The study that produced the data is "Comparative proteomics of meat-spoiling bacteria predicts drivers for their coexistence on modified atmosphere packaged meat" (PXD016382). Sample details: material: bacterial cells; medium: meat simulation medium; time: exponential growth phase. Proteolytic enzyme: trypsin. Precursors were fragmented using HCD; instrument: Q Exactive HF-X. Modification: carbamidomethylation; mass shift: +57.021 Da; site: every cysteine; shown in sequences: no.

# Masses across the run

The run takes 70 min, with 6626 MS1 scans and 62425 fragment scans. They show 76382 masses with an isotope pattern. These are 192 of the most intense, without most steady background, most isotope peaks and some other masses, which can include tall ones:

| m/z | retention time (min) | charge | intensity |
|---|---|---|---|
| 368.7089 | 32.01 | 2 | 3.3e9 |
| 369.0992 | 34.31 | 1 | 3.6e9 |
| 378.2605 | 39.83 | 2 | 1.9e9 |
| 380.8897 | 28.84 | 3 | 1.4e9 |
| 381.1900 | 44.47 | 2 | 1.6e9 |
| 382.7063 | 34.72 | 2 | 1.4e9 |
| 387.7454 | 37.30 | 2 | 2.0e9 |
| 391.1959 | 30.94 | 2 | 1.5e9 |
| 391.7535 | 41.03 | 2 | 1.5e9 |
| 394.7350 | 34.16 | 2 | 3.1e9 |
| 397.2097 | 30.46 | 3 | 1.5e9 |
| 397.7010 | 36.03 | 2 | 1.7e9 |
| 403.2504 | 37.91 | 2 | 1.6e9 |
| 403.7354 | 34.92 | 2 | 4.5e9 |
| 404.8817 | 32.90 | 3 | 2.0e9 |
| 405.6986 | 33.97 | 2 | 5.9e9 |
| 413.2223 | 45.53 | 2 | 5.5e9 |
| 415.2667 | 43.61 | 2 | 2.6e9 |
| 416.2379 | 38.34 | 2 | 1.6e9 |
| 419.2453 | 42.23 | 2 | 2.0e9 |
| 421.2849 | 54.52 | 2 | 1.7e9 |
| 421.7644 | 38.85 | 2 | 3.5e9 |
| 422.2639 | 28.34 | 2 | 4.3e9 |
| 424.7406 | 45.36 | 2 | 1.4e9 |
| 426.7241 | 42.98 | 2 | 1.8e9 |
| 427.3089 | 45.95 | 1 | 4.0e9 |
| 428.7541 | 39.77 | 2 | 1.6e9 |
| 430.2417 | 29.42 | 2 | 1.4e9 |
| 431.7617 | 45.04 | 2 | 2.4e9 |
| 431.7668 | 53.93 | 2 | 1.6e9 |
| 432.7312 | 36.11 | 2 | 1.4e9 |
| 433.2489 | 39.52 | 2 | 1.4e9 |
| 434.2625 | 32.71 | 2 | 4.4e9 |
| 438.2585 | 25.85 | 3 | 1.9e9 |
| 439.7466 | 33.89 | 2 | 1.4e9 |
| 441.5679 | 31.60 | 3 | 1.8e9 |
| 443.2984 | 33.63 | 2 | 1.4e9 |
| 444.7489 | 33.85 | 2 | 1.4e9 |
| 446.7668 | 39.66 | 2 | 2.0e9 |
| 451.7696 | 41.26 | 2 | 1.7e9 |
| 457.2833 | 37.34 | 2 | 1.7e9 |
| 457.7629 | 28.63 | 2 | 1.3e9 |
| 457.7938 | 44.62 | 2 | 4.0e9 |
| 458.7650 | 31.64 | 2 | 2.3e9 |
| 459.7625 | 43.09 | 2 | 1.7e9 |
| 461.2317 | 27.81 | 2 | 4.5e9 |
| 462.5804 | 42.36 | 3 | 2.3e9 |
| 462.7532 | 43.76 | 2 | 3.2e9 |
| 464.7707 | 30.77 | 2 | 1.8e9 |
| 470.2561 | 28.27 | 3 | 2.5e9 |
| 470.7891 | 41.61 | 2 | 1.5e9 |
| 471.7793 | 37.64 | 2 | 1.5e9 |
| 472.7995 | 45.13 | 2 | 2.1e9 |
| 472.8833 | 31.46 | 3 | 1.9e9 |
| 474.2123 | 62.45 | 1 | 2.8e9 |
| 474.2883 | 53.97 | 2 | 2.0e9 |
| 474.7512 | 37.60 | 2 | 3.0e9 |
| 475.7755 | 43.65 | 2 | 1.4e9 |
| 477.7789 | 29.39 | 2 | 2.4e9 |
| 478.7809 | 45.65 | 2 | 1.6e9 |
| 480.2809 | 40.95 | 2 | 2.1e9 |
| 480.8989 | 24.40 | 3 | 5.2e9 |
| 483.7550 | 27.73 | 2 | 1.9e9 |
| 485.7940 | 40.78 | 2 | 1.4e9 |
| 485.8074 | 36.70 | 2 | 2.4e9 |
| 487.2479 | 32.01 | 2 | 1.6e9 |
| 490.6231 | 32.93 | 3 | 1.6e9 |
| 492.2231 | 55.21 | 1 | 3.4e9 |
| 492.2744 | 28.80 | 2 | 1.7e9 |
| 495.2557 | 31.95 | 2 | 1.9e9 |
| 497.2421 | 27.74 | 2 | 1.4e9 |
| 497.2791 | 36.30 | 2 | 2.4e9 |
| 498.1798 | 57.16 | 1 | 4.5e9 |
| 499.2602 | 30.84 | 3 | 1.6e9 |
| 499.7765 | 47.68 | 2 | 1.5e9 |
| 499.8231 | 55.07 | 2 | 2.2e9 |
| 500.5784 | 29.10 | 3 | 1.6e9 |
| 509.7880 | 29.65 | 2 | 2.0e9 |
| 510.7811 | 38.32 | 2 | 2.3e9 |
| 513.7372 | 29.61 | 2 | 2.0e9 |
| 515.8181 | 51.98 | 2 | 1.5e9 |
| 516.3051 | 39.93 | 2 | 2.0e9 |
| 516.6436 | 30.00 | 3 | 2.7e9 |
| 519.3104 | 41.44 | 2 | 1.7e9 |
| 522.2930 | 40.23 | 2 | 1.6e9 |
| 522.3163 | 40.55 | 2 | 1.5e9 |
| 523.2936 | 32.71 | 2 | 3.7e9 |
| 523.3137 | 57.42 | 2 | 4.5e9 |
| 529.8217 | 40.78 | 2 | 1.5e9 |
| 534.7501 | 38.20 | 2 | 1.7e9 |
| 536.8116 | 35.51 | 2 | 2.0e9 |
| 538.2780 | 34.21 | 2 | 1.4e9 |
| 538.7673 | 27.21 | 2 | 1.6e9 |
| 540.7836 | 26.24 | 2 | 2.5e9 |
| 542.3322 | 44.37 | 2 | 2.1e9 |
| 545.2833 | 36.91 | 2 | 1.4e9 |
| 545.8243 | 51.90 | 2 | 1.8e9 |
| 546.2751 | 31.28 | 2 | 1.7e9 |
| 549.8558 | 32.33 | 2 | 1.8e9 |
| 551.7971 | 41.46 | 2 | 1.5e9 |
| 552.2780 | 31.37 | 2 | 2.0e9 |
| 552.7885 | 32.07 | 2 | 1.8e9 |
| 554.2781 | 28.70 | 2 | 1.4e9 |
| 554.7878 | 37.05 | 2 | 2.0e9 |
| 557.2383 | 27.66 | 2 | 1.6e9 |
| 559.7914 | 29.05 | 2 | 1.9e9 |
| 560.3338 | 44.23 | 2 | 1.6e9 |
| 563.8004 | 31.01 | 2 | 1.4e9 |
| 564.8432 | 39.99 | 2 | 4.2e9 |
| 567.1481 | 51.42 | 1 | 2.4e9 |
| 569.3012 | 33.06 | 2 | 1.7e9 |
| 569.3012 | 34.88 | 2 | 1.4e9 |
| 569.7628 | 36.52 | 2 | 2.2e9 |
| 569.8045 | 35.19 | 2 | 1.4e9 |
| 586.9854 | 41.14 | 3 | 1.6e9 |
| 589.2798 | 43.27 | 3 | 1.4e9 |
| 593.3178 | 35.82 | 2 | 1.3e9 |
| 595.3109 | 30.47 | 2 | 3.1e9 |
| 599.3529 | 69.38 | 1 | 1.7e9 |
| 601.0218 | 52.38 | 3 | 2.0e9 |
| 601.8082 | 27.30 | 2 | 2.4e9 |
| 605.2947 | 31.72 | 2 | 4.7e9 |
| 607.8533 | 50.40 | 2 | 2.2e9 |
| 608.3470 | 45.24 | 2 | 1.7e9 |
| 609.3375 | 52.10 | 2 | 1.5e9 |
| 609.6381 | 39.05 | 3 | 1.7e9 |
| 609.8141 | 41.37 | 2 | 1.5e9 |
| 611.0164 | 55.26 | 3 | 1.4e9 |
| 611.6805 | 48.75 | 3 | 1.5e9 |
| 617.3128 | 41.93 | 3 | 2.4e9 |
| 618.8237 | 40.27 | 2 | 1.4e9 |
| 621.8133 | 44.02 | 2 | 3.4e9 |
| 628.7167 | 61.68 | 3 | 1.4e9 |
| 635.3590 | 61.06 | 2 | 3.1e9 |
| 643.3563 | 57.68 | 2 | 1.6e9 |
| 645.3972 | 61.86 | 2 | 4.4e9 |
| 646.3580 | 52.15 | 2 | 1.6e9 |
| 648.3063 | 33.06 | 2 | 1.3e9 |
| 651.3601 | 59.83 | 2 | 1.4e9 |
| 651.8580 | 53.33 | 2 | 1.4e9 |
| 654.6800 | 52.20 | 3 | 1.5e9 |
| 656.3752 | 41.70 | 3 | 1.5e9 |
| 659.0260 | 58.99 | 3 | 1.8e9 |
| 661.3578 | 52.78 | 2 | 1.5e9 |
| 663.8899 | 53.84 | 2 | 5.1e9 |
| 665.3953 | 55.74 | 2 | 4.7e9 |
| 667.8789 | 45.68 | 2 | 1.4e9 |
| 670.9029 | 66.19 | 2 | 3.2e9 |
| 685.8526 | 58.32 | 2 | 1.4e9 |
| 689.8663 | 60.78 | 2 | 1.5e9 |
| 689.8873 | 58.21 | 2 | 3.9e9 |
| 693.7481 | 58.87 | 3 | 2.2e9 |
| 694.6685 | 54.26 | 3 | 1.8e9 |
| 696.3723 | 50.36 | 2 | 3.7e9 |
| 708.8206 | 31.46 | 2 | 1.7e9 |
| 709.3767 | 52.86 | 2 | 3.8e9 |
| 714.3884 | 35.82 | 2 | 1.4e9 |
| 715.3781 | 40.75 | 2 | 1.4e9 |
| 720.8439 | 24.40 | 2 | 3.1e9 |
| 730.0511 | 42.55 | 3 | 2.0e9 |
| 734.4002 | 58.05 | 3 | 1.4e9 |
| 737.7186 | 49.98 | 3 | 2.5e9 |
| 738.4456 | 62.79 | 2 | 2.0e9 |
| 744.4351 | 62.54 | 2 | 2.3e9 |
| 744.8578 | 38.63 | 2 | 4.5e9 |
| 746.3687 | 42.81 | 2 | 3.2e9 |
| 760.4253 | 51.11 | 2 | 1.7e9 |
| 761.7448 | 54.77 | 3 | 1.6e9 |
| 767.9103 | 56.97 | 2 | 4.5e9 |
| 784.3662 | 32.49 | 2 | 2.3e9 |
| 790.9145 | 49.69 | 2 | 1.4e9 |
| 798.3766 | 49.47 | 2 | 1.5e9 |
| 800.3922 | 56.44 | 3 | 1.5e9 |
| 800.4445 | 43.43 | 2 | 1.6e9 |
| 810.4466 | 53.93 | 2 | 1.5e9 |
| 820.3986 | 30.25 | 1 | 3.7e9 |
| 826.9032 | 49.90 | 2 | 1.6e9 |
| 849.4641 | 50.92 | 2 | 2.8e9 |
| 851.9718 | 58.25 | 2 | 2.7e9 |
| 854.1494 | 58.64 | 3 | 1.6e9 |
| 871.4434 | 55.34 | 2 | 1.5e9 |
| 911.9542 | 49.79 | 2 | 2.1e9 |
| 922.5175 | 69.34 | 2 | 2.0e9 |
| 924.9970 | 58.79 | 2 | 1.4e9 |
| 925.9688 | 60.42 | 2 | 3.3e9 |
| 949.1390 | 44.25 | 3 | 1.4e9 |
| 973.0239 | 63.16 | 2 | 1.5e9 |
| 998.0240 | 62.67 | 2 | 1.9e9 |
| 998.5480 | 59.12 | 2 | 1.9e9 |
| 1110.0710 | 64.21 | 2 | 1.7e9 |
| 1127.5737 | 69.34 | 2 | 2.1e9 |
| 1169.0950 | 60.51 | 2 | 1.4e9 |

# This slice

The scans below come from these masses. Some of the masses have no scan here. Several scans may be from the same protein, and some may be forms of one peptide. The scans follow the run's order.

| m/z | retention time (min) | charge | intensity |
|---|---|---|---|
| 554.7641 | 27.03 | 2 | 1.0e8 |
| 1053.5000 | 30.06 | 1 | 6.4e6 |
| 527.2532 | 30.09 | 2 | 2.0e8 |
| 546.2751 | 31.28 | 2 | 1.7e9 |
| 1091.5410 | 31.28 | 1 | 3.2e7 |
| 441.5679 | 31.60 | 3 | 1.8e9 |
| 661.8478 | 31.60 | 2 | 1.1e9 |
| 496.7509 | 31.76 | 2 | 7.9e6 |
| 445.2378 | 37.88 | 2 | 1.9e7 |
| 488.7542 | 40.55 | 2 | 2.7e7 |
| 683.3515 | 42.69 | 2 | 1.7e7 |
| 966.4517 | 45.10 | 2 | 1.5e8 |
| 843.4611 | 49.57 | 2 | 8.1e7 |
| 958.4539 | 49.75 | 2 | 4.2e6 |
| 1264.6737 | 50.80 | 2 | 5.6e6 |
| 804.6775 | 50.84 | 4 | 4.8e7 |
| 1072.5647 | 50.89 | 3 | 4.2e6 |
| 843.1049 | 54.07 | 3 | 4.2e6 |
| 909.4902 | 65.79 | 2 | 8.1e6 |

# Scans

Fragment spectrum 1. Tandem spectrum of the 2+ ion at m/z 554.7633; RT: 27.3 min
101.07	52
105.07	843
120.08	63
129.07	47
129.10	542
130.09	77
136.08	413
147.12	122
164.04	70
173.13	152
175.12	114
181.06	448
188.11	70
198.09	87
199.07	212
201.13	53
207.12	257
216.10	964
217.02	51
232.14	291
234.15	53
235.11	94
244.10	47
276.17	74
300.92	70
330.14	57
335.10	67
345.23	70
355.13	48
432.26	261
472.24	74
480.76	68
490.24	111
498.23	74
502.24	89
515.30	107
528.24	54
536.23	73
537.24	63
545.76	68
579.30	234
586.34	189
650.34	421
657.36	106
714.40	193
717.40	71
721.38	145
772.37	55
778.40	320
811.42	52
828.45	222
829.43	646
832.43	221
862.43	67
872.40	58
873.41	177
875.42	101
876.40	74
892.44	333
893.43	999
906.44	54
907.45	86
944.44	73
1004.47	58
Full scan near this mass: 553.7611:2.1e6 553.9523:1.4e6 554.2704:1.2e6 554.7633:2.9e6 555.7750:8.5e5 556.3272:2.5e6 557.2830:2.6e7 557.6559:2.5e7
Ion assignments: 175.12 is y1; 232.14 is y2; 345.23 is y3; 432.26 is y4; 579.30 is y5; 650.34 is y6; 721.38 is y7; 778.40 is y8; 893.43 is y9; 216.10 is b2; 586.34 is y6-64; 714.40 is y8-64; 829.43 is y9-64; 875.42 is y9-18; 876.40 is y9-17; 1004.47 is y10-17; 502.24 is y10-18(2+); 198.09 is b2-18; 199.07 is b2-17; 188.11 is a2; 244.10 is internal N[Deamidated]GA; 101.07 is Imm-Q
Match: SQN[Deamidated]GAAM[Oxidation]SIGR
Probability correct: 0.99
Close rivals: nothing close
From: Formate acetyltransferase (pflB, A0AAW9KBM5)

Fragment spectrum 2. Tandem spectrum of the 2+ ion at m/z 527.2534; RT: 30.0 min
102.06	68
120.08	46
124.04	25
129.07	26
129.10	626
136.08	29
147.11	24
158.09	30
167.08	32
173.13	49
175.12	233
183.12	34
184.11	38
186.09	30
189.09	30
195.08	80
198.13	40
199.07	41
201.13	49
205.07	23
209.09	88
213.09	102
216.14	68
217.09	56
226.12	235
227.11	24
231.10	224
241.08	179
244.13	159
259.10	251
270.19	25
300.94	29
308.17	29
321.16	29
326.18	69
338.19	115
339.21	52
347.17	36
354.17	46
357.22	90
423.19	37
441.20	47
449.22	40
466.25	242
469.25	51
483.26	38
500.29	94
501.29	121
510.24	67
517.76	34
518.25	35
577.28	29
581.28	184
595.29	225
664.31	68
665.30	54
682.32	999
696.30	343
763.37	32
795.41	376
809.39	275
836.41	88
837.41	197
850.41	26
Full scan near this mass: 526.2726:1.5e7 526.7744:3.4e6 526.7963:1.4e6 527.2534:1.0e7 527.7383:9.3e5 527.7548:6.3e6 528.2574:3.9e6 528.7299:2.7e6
Ion assignments: 175.12 is y1; 338.19 is y2; 466.25 is y3; 595.29 is y4; 682.32 is y5; 795.41 is y6; 259.10 is b2; 158.09 is y1-17; 321.16 is y2-17; 449.22 is y3-17; 577.28 is y4-18; 664.31 is y5-18; 241.08 is b2-18; 354.17 is b3-18; 441.20 is b4-18; 102.06 is a1; 231.10 is a2; 173.13 is internal IS-28; 183.12 is internal IS-18; 189.09 is internal SE-28; 199.07 is internal SE-18; 201.13 is internal IS; 217.09 is internal SE; 136.08 is Imm-Y
Match: EEISEQYR
Probability correct: 0.99
Close rivals: nothing close
From: Formate acetyltransferase (pflB, A0AAW9KBM5)

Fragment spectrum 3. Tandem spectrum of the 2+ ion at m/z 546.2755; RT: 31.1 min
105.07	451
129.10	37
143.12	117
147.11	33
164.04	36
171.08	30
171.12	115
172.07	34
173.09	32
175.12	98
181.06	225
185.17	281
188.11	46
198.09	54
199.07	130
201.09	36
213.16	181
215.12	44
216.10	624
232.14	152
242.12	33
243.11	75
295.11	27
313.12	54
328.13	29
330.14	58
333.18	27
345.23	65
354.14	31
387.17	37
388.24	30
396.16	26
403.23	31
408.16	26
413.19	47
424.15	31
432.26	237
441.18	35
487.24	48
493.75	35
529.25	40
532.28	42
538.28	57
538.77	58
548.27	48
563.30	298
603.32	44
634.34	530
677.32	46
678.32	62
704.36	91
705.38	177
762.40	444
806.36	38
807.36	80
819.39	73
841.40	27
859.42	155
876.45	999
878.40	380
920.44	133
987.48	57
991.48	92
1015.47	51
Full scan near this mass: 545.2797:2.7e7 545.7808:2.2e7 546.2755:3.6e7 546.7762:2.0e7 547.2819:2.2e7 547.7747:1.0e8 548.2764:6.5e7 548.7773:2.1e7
Compared with scan 1, the neutral mass is about 16.98 Da lighter. Recurring here: scan 1's b2, y1, y2, y3 and y4. Moved by the same mass: that scan's y9 to 876.45.
Ion assignments: 175.12 is y1; 232.14 is y2; 345.23 is y3; 432.26 is y4; 563.30 is y5; 634.34 is y6; 705.38 is y7; 762.40 is y8; 876.45 is y9; 216.10 is b2; 330.14 is b3; 387.17 is b4; 215.12 is y2-17; 859.42 is y9-17; 987.48 is y10-17; 493.75 is y10-18(2+); 198.09 is b2-18; 199.07 is b2-17; 313.12 is b3-17; 441.18 is b5-17; 188.11 is a2; 143.12 is internal IG-28; 171.12 is internal IG; 172.07 is internal NG; 243.11 is internal QN
Match: SQNGAAMSIGR
Probability correct: 0.99
Close rivals: nothing close
From: Formate acetyltransferase (pflB, A0AAW9KBM5)
Probable second peptide in the scan: VLAEECGVGR (2+, m/z 545.28): 213.16 is b2; 388.24 is y4; 548.27 is y5; 677.32 is y6; 806.36 is y7

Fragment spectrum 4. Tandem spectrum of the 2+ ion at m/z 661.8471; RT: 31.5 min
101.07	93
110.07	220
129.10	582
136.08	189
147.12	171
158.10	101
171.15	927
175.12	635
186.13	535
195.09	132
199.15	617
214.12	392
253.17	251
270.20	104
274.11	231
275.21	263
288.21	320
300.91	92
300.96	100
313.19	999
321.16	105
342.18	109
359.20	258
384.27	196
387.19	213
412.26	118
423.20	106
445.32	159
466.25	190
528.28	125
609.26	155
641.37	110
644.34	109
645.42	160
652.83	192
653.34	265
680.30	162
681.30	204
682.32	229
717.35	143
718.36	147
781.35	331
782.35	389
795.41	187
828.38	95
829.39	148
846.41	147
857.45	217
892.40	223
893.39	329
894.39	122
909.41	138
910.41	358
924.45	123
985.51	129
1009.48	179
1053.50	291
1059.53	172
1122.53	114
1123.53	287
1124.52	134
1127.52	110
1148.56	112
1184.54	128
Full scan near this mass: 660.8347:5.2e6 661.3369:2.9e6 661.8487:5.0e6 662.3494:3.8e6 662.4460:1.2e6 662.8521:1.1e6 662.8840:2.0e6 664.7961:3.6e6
Against scan 2, the neutral mass is about 269.19 Da heavier. The peaks in common include that scan's y1, y3, y5 and y6. Shifted by that mass: scan 2's b2 to 528.28 (b4 here).
Ion assignments: 175.12 is y1; 466.25 is y3; 682.32 is y5; 795.41 is y6; 924.45 is y7; 1053.50 is y8; 270.20 is b2; 528.28 is b4; 641.37 is b5; 857.45 is b7; 985.51 is b8; 1148.56 is b9; 158.10 is y1-17; 321.16 is y2-17; 253.17 is b2-17; 653.34 is p-17(2+); 101.07 is Imm-Q; 136.08 is Imm-Y
Match: LREEISEQYR
Probability correct: 0.99
Close rivals: nothing close
From: Formate acetyltransferase (pflB, A0AAW9KBM5)

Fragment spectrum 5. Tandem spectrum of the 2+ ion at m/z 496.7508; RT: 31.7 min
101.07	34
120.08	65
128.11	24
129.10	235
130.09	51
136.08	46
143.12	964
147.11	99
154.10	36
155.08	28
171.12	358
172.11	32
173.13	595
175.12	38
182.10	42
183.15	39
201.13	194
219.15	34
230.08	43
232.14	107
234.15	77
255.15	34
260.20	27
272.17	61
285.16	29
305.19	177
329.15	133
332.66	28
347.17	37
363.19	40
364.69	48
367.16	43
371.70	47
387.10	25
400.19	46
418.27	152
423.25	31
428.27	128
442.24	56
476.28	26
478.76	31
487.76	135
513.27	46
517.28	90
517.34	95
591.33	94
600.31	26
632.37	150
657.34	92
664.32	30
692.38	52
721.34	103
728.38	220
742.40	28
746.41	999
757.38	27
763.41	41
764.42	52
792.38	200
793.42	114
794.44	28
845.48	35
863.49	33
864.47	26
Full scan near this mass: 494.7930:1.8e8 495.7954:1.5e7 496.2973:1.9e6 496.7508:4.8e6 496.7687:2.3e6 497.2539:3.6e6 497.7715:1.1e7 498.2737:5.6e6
Ion assignments: 175.12 is y1; 232.14 is y2; 347.17 is y3; 517.28 is y5; 664.32 is y6; 332.66 is y6(2+); 721.34 is y7; 792.38 is y8; 201.13 is b2; 657.34 is y7-64; 728.38 is y8-64; 173.13 is a2
Match: SIAGM[Oxidation]GLDGR
Probability correct: 0.90
Close rivals: nothing close
From: Formate acetyltransferase (pflB, A0AAW9KBM5)

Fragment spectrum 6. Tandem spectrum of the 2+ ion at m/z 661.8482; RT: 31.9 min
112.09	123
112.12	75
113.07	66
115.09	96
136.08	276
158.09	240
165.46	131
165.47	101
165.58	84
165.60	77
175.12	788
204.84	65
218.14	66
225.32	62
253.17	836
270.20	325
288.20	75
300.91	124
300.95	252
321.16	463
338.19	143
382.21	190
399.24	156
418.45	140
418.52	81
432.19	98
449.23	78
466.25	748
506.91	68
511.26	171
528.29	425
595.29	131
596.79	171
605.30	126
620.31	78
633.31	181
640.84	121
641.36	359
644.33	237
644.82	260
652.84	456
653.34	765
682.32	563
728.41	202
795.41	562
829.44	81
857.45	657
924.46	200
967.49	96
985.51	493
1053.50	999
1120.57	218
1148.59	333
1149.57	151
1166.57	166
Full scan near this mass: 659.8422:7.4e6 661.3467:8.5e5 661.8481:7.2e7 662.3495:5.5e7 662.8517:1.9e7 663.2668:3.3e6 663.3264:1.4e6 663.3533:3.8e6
The same precursor as scan 4 and at about the same time. Recurring here: scan 4's b8, b9, y1, y3, y5, y6, y7 and y8.
Ion assignments: 175.12 is y1; 338.19 is y2; 466.25 is y3; 595.29 is y4; 682.32 is y5; 795.41 is y6; 924.46 is y7; 1053.50 is y8; 605.30 is y9(2+); 270.20 is b2; 399.24 is b3; 528.29 is b4; 641.36 is b5; 728.41 is b6; 857.45 is b7; 985.51 is b8; 1148.59 is b9; 158.09 is y1-17; 321.16 is y2-17; 449.23 is y3-17; 596.79 is y9-17(2+); 253.17 is b2-17; 382.21 is b3-17; 511.26 is b4-17; 967.49 is b8-18; 1120.57 is a9; 652.84 is p-18(2+); 653.34 is p-17(2+); 112.09 is Imm-R-17; 136.08 is Imm-Y
Match: LREEISEQYR
Probability correct: 0.99
Close rivals: nothing close
From: Formate acetyltransferase (pflB, A0AAW9KBM5)

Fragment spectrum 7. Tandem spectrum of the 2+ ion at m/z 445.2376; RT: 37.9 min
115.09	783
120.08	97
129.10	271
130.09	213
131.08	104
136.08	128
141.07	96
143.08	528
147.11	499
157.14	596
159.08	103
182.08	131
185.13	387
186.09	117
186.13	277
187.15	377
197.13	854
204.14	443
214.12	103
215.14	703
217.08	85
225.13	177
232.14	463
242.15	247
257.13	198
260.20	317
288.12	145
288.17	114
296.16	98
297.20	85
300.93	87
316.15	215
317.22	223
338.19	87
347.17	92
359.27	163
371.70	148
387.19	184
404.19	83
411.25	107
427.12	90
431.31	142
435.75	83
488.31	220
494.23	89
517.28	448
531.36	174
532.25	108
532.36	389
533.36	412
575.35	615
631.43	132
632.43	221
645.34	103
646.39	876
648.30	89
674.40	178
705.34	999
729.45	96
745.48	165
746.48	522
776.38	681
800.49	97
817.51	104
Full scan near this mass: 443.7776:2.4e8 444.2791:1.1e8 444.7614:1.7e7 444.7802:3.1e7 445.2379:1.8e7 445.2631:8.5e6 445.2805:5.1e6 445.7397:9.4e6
Compared with scan 5, the neutral mass is about 103.03 Da lighter. Recurring here: scan 5's y2, y3 and y5.
Ion assignments: 232.14 is y2; 347.17 is y3; 517.28 is y5; 705.34 is y7; 776.38 is y8; 185.13 is b2; 242.15 is b3; 316.15 is y6-17(2+); 157.14 is a2
Match: IAGMGLDGR
Probability correct: 0.99
Close rivals: nothing close
From: Formate acetyltransferase (pflB, A0AAW9KBM5)

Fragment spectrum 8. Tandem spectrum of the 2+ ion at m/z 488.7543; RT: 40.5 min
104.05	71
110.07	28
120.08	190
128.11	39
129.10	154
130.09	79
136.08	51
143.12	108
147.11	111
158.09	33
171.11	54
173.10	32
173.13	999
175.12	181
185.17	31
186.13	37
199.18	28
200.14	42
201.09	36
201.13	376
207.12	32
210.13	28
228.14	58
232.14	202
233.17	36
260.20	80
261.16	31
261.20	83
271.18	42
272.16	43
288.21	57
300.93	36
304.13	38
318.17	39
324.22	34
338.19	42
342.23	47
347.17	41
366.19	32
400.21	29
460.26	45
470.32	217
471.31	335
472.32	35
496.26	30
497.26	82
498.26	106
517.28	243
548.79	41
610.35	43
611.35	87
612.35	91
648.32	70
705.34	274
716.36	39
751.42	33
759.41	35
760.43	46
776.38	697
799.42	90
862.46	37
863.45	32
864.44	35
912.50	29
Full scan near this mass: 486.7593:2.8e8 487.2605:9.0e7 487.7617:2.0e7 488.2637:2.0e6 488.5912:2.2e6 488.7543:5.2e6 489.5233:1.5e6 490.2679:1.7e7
Against scan 5, the neutral mass is about 15.99 Da lighter. The peaks in common include scan 5's b2, y1, y2, y3 and y5. Moved by the same mass: that scan's y6 to 648.32, y7 to 705.34, y8 to 776.38.
Ion assignments: 175.12 is y1; 232.14 is y2; 347.17 is y3; 460.26 is y4; 517.28 is y5; 648.32 is y6; 705.34 is y7; 776.38 is y8; 201.13 is b2; 272.16 is b3; 158.09 is y1-17; 173.13 is a2; 143.12 is internal GL-28; 171.11 is internal GL; 104.05 is Imm-M
Match: SIAGMGLDGR
Probability correct: 0.99
Close rivals: nothing close
From: Formate acetyltransferase (pflB, A0AAW9KBM5)

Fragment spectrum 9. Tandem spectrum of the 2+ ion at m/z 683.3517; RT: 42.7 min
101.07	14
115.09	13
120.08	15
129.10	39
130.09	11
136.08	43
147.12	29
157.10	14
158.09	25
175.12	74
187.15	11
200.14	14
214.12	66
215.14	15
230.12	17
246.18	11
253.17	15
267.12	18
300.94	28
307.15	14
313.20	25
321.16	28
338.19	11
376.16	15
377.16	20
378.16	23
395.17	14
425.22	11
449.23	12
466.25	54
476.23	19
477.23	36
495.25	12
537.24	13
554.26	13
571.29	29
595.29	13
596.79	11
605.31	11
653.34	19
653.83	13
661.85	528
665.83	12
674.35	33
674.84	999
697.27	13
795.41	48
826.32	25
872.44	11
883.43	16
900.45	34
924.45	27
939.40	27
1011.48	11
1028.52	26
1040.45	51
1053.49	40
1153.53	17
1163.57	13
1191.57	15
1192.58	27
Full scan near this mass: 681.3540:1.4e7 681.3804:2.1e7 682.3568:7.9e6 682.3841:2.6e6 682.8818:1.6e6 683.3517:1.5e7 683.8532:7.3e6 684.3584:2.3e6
Against scan 6, the neutral mass is about 43.01 Da heavier. Shared peaks include that scan's y1, y2, y3, y4, y6, y7, y8 and y9(2+). Shifted by that mass: that scan's b2 to 313.20, b4 to 571.29, b7 to 900.45, b8 to 1028.52, b9 to 1191.57.
Ion assignments: 175.12 is y1; 338.19 is y2; 466.25 is y3; 595.29 is y4; 795.41 is y6; 924.45 is y7; 1053.49 is y8; 605.31 is y9(2+); 157.10 is b1; 313.20 is b2; 571.29 is b4; 900.45 is b7; 1028.52 is b8; 1191.57 is b9; 158.09 is y1-17; 321.16 is y2-17; 1192.58 is y9-17; 596.79 is y9-17(2+); 425.22 is b3-17; 554.26 is b4-17; 883.43 is b7-17; 1011.48 is b8-17; 129.10 is a1; 674.35 is p-18(2+); 674.84 is p-17(2+); 101.07 is Imm-Q; 136.08 is Imm-Y
Match: [Carbamyl]-LREEISEQYR
Probability correct: 0.90
Close rivals: nothing close
From: Formate acetyltransferase (pflB, A0AAW9KBM5)

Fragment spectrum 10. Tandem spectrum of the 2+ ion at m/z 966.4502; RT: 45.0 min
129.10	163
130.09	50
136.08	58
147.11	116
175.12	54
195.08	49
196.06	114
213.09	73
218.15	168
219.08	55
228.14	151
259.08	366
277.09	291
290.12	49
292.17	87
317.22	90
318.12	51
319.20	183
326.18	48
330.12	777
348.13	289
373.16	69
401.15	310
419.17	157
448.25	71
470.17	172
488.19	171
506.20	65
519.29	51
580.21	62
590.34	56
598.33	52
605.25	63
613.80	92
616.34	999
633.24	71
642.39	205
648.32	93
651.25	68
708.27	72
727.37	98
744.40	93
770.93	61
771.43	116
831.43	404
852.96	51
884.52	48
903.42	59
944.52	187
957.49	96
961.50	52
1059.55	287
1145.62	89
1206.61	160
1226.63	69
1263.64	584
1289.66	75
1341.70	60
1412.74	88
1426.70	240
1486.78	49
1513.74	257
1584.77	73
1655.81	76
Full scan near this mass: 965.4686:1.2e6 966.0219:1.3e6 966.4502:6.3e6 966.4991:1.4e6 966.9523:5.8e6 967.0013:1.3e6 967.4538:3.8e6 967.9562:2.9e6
Ion assignments: 147.11 is y1; 218.15 is y2; 319.20 is y3; 448.25 is y4; 616.34 is y6; 744.40 is y7; 831.43 is y8; 944.52 is y9; 1059.55 is y10; 1206.61 is y11; 1263.64 is y12; 1426.70 is y13; 1513.74 is y14; 1584.77 is y15; 1655.81 is y16; 277.09 is b2; 348.13 is b3; 419.17 is b4; 506.20 is b5; 129.10 is y1-18; 130.09 is y1-17; 598.33 is y6-18; 727.37 is y7-17; 213.09 is b2-64; 259.08 is b2-18; 330.12 is b3-18; 401.15 is b4-18; 488.19 is b5-18; 651.25 is b6-18; 708.27 is b7-18; 219.08 is internal M[Oxidation]A; 290.12 is internal M[Oxidation]AA; 136.08 is Imm-Y
Match: EM[Oxidation]AASYGFDISQPAETAK
Probability correct: 0.99
Close rivals: nothing close
From: Formate acetyltransferase (pflB, A0AAW9KBM5)

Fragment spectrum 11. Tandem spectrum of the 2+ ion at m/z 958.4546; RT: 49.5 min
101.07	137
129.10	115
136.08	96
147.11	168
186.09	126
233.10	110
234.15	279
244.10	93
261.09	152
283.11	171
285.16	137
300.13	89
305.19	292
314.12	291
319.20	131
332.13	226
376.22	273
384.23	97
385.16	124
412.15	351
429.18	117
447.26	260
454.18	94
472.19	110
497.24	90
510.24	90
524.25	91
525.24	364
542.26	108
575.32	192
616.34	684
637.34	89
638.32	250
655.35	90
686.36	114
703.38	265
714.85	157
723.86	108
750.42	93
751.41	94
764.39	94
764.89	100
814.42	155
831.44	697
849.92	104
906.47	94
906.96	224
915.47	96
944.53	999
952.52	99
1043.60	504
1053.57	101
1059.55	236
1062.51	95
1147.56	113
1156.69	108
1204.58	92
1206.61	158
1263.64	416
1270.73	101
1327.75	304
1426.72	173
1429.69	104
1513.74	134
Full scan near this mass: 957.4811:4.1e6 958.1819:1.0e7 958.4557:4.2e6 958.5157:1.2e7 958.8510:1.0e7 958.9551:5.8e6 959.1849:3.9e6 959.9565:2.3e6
Compared with scan 10, the neutral mass is about 15.99 Da lighter. Shared peaks include scan 10's y1, y3, y6, y8, y10, y11, y12 and y14. Moved by the same mass: scan 10's b2 to 261.09, b3 to 332.13.
Ion assignments: 147.11 is y1; 319.20 is y3; 616.34 is y6; 831.44 is y8; 1059.55 is y10; 1206.61 is y11; 1263.64 is y12; 1513.74 is y14; 261.09 is b2; 332.13 is b3; 129.10 is y1-18; 314.12 is b3-18; 385.16 is b4-18; 472.19 is b5-18; 233.10 is a2; 101.07 is Imm-Q; 136.08 is Imm-Y
Match: EMAASYGFDISQPAETAK
Probability correct: 0.99
Close rivals: nothing close
From: Formate acetyltransferase (pflB, A0AAW9KBM5)

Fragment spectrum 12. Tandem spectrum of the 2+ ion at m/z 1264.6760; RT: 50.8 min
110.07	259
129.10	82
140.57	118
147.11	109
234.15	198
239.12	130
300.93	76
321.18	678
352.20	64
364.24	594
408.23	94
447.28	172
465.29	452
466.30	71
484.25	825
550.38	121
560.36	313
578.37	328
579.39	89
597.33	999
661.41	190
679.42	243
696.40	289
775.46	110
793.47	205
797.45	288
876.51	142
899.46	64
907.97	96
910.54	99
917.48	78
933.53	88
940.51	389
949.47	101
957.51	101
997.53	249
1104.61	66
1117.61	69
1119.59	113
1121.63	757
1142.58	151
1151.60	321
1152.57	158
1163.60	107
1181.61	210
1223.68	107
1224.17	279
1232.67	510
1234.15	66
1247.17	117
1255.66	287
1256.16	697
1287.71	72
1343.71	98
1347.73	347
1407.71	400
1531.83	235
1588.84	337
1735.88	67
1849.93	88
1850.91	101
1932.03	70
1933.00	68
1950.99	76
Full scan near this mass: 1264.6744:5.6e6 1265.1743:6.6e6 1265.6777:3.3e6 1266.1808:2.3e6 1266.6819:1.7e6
Ion assignments: 147.11 is y1; 234.15 is y2; 321.18 is y3; 484.25 is y4; 597.33 is y5; 696.40 is y6; 797.45 is y7; 910.54 is y8; 1121.63 is y10; 1347.73 is y12; 1531.83 is y14; 1588.84 is y15; 1735.88 is y16; 1849.93 is y17; 1151.60 is y21(2+); 364.24 is b3; 465.29 is b4; 578.37 is b5; 679.42 is b6; 793.47 is b7; 940.51 is b8; 997.53 is b9; 1181.61 is b11; 1407.71 is b13; 1932.03 is b18; 129.10 is y1-18; 1104.61 is y10-17; 1232.67 is y11-18; 1119.59 is y21-64(2+); 1142.58 is y21-18(2+); 447.28 is b4-18; 560.36 is b5-18; 661.41 is b6-18; 775.46 is b7-18; 876.51 is b8-64; 933.53 is b9-64; 1117.61 is b11-64; 1163.60 is b11-18; 1343.71 is b13-64; 907.97 is b17-18(2+); 957.51 is b18-18(2+); 550.38 is a5; 1255.66 is p-18(2+); 1256.16 is p-17(2+); 239.12 is internal HT; 352.20 is internal LHT; 110.07 is Imm-H
Match: ILHTLTNM[Oxidation]GPSPEPNLTVLYSSK
Probability correct: 0.99
Close rivals: nothing close
From: Formate acetyltransferase (pflB, A0AAW9KBM5)

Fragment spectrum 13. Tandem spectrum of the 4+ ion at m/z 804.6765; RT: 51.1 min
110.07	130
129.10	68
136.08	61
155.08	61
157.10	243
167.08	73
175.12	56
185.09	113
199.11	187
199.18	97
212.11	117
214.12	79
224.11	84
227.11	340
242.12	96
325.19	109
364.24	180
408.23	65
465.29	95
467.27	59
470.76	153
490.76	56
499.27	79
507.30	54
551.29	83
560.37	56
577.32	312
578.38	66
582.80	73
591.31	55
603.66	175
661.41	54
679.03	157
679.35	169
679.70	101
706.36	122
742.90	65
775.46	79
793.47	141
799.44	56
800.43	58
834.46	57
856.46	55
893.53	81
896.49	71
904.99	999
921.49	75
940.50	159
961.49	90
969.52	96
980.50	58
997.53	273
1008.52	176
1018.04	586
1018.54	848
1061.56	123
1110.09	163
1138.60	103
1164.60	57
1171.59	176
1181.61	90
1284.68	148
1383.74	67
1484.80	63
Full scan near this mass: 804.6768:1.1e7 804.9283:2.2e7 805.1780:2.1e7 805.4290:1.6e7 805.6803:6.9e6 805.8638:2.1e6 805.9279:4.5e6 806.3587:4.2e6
Relative to scan 12, this peptide measures about 687.34 Da heavier. Recurring here: scan 12's b3, b4, b5, b7, b8, b9 and b11. Moved by the same mass: scan 12's y1 to 834.46 (y7 here), y2 to 921.49 (y8 here), y3 to 1008.52 (y9 here), y4 to 1171.59 (y10 here), y5 to 1284.68 (y11 here).
Ion assignments: 175.12 is y1; 577.32 is y5; 706.36 is y6; 834.46 is y7; 921.49 is y8; 1008.52 is y9; 1171.59 is y10; 1284.68 is y11; 1383.74 is y12; 1484.80 is y13; 742.90 is y13(2+); 799.44 is y14(2+); 856.46 is y15(2+); 904.99 is y16(2+); 603.66 is y16(3+); 969.52 is y17(2+); 1018.04 is y18(2+); 679.03 is y18(3+); 1061.56 is y19(2+); 1110.09 is y20(2+); 1138.60 is y21(2+); 364.24 is b3; 465.29 is b4; 578.38 is b5; 793.47 is b7; 940.50 is b8; 470.76 is b8(2+); 997.53 is b9; 499.27 is b9(2+); 1181.61 is b11; 591.31 is b11(2+); 896.49 is y16-17(2+); 661.41 is b6-18; 775.46 is b7-18; 980.50 is b9-17; 490.76 is b9-17(2+); 582.80 is b11-17(2+); 199.18 is a2; 155.08 is internal GP; 157.10 is internal PS-28; 167.08 is internal PS-18; 185.09 is internal PS; 199.11 is internal PT; 212.11 is internal PN; 224.11 is internal GPS-18; 227.11 is internal PE; 242.12 is internal GPS; 325.19 is internal PNL; 551.29 is internal PEPNL; 110.07 is Imm-H; 136.08 is Imm-Y; 1018.54 is y18(2+) M+1
Match: ILHTLTNM[Oxidation]GPSPEPNLTVLYSSKEPTGFR
Probability correct: 0.99
Close rivals: nothing close
From: Formate acetyltransferase (pflB, A0AAW9KBM5)

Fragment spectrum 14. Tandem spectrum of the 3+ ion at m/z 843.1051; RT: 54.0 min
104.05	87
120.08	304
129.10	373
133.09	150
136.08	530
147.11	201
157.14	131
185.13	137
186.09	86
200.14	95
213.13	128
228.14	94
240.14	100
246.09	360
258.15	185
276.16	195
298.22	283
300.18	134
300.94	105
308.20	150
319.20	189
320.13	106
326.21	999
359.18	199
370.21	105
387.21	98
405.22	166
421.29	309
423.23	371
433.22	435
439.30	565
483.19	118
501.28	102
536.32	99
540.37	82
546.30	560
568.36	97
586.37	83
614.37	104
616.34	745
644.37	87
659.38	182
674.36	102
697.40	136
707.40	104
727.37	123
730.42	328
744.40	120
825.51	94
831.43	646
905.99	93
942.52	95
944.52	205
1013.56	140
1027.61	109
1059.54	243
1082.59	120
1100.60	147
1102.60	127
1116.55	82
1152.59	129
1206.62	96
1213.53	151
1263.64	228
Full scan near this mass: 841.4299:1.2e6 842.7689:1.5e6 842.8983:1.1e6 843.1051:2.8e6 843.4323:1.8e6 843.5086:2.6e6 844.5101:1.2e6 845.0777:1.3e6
Ion assignments: 147.11 is y1; 319.20 is y3; 616.34 is y6; 744.40 is y7; 831.43 is y8; 944.52 is y9; 1059.54 is y10; 1206.62 is y11; 185.13 is b2; 370.21 is b4; 942.52 is b9; 1013.56 is b10; 1100.60 is b11; 129.10 is y1-18; 200.14 is y2-18; 501.28 is y5-18; 727.37 is y7-17; 1082.59 is b11-18; 157.14 is a2; 1263.64 is p(2+); 320.13 is internal GFD; 433.22 is internal GFDI; 483.19 is internal YGFD; 104.05 is Imm-M; 120.08 is Imm-F; 136.08 is Imm-Y
Match: ALGQIKEMAASYGFDISQPAETAK as its M+1 isotope
Probability correct: 0.99
Close rivals: nothing close
From: Formate acetyltransferase (pflB, A0AAW9KBM5)

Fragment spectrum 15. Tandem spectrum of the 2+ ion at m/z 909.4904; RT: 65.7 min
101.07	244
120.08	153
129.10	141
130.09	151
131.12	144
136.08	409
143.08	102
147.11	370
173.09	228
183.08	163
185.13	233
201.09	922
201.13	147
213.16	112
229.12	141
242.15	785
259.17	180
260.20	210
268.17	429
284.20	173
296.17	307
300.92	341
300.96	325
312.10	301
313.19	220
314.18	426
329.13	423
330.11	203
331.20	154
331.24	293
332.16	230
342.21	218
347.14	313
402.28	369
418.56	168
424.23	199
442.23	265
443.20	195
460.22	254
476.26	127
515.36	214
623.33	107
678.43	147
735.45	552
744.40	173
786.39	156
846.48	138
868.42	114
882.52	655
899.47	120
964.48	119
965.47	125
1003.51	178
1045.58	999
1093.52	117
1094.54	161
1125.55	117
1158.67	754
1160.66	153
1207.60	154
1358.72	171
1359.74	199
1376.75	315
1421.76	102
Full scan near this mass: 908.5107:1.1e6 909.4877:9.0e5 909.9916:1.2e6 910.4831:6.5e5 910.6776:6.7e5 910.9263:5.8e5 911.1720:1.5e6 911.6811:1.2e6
Ion assignments: 147.11 is y1; 260.20 is y2; 331.24 is y3; 402.28 is y4; 515.36 is y5; 678.43 is y6; 735.45 is y7; 882.52 is y8; 1045.58 is y9; 1158.67 is y10; 1376.75 is y11; 201.09 is b2; 314.18 is b3; 129.10 is y1-18; 130.09 is y1-17; 744.40 is y12-17(2+); 183.08 is b2-18; 296.17 is b3-18; 424.23 is b4-18; 173.09 is a2; 143.08 is internal AA; 185.13 is internal AI; 242.15 is internal IQ; 313.19 is internal AIQ; 332.16 is internal W[Dioxidation]L; 347.14 is internal QW[Dioxidation]; 460.22 is internal IQW[Dioxidation]; 101.07 is Imm-Q; 120.08 is Imm-F; 136.08 is Imm-Y
Match: EAIQW[Dioxidation]LYFGYLAAIK
Probability correct: 0.90
Close rivals: nothing close
From: Formate acetyltransferase (pflB, A0AAW9KBM5)

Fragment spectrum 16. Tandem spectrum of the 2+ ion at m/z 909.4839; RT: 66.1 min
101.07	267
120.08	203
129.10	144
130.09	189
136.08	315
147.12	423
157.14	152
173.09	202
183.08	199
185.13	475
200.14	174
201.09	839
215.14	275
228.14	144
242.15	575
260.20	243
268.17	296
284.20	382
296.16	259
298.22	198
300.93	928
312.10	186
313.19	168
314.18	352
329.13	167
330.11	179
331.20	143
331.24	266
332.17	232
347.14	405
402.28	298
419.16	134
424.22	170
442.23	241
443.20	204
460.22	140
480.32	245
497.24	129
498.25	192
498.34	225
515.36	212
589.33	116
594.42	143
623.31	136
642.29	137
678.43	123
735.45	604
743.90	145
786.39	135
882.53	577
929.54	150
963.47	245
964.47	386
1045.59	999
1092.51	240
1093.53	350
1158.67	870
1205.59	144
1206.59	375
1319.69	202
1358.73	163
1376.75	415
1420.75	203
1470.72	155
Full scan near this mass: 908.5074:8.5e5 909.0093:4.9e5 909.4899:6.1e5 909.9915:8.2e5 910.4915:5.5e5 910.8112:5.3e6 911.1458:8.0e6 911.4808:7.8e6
The same precursor as scan 15 and at about the same time. The peaks in common include scan 15's y4, y5, y6, y7, y8, y9, y10 and y11.
Ion assignments: 147.12 is y1; 260.20 is y2; 331.24 is y3; 402.28 is y4; 515.36 is y5; 678.43 is y6; 735.45 is y7; 882.53 is y8; 1045.59 is y9; 1158.67 is y10; 1376.75 is y11; 201.09 is b2; 314.18 is b3; 129.10 is y1-18; 130.09 is y1-17; 498.34 is y5-17; 183.08 is b2-18; 296.16 is b3-18; 424.22 is b4-18; 642.29 is b5-18; 1470.72 is b12-17; 173.09 is a2; 157.14 is internal AI-28; 185.13 is internal AI; 242.15 is internal IQ; 313.19 is internal AIQ; 332.17 is internal W[Dioxidation]L; 347.14 is internal QW[Dioxidation]; 460.22 is internal IQW[Dioxidation]; 101.07 is Imm-Q; 120.08 is Imm-F; 136.08 is Imm-Y
Match: EAIQW[Dioxidation]LYFGYLAAIK
Probability correct: 0.90
Close rivals: nothing close
From: Formate acetyltransferase (pflB, A0AAW9KBM5)

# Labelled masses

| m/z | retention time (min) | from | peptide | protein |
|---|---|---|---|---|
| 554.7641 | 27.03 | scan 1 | SQN[Deamidated]GAAM[Oxidation]SIGR | pflB |
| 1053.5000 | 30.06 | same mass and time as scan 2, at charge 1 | EEISEQYR | pflB |
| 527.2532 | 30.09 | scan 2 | EEISEQYR | pflB |
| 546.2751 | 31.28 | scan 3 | SQNGAAMSIGR | pflB |
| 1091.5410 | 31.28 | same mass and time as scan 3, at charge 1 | SQNGAAMSIGR | pflB |
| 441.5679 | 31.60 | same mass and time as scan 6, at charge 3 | LREEISEQYR | pflB |
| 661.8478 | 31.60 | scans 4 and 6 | LREEISEQYR | pflB |
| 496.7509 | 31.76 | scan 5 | SIAGM[Oxidation]GLDGR | pflB |
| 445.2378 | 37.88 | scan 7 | IAGMGLDGR | pflB |
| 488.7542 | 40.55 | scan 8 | SIAGMGLDGR | pflB |
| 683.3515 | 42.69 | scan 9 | [Carbamyl]-LREEISEQYR | pflB |
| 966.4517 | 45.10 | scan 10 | EM[Oxidation]AASYGFDISQPAETAK | pflB |
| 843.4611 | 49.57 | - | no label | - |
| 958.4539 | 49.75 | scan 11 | EMAASYGFDISQPAETAK | pflB |
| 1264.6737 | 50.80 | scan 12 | ILHTLTNM[Oxidation]GPSPEPNLTVLYSSK | pflB |
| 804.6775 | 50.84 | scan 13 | ILHTLTNM[Oxidation]GPSPEPNLTVLYSSKEPTGFR | pflB |
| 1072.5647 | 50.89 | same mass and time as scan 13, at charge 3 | ILHTLTNM[Oxidation]GPSPEPNLTVLYSSKEPTGFR | pflB |
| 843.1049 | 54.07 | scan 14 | ALGQIKEMAASYGFDISQPAETAK as its M+1 isotope | pflB |
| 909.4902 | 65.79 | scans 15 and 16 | EAIQW[Dioxidation]LYFGYLAAIK | pflB |

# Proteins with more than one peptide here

- Scans 1, 2, 3, 4, 5, 6, 7, 8, 9, 10, 11, 12, 13, 14, 15 and 16: 10 peptides of Formate acetyltransferase (pflB, A0AAW9KBM5). These scans cover residues 208-267, 326-335 and 345-373 of its 748 residues.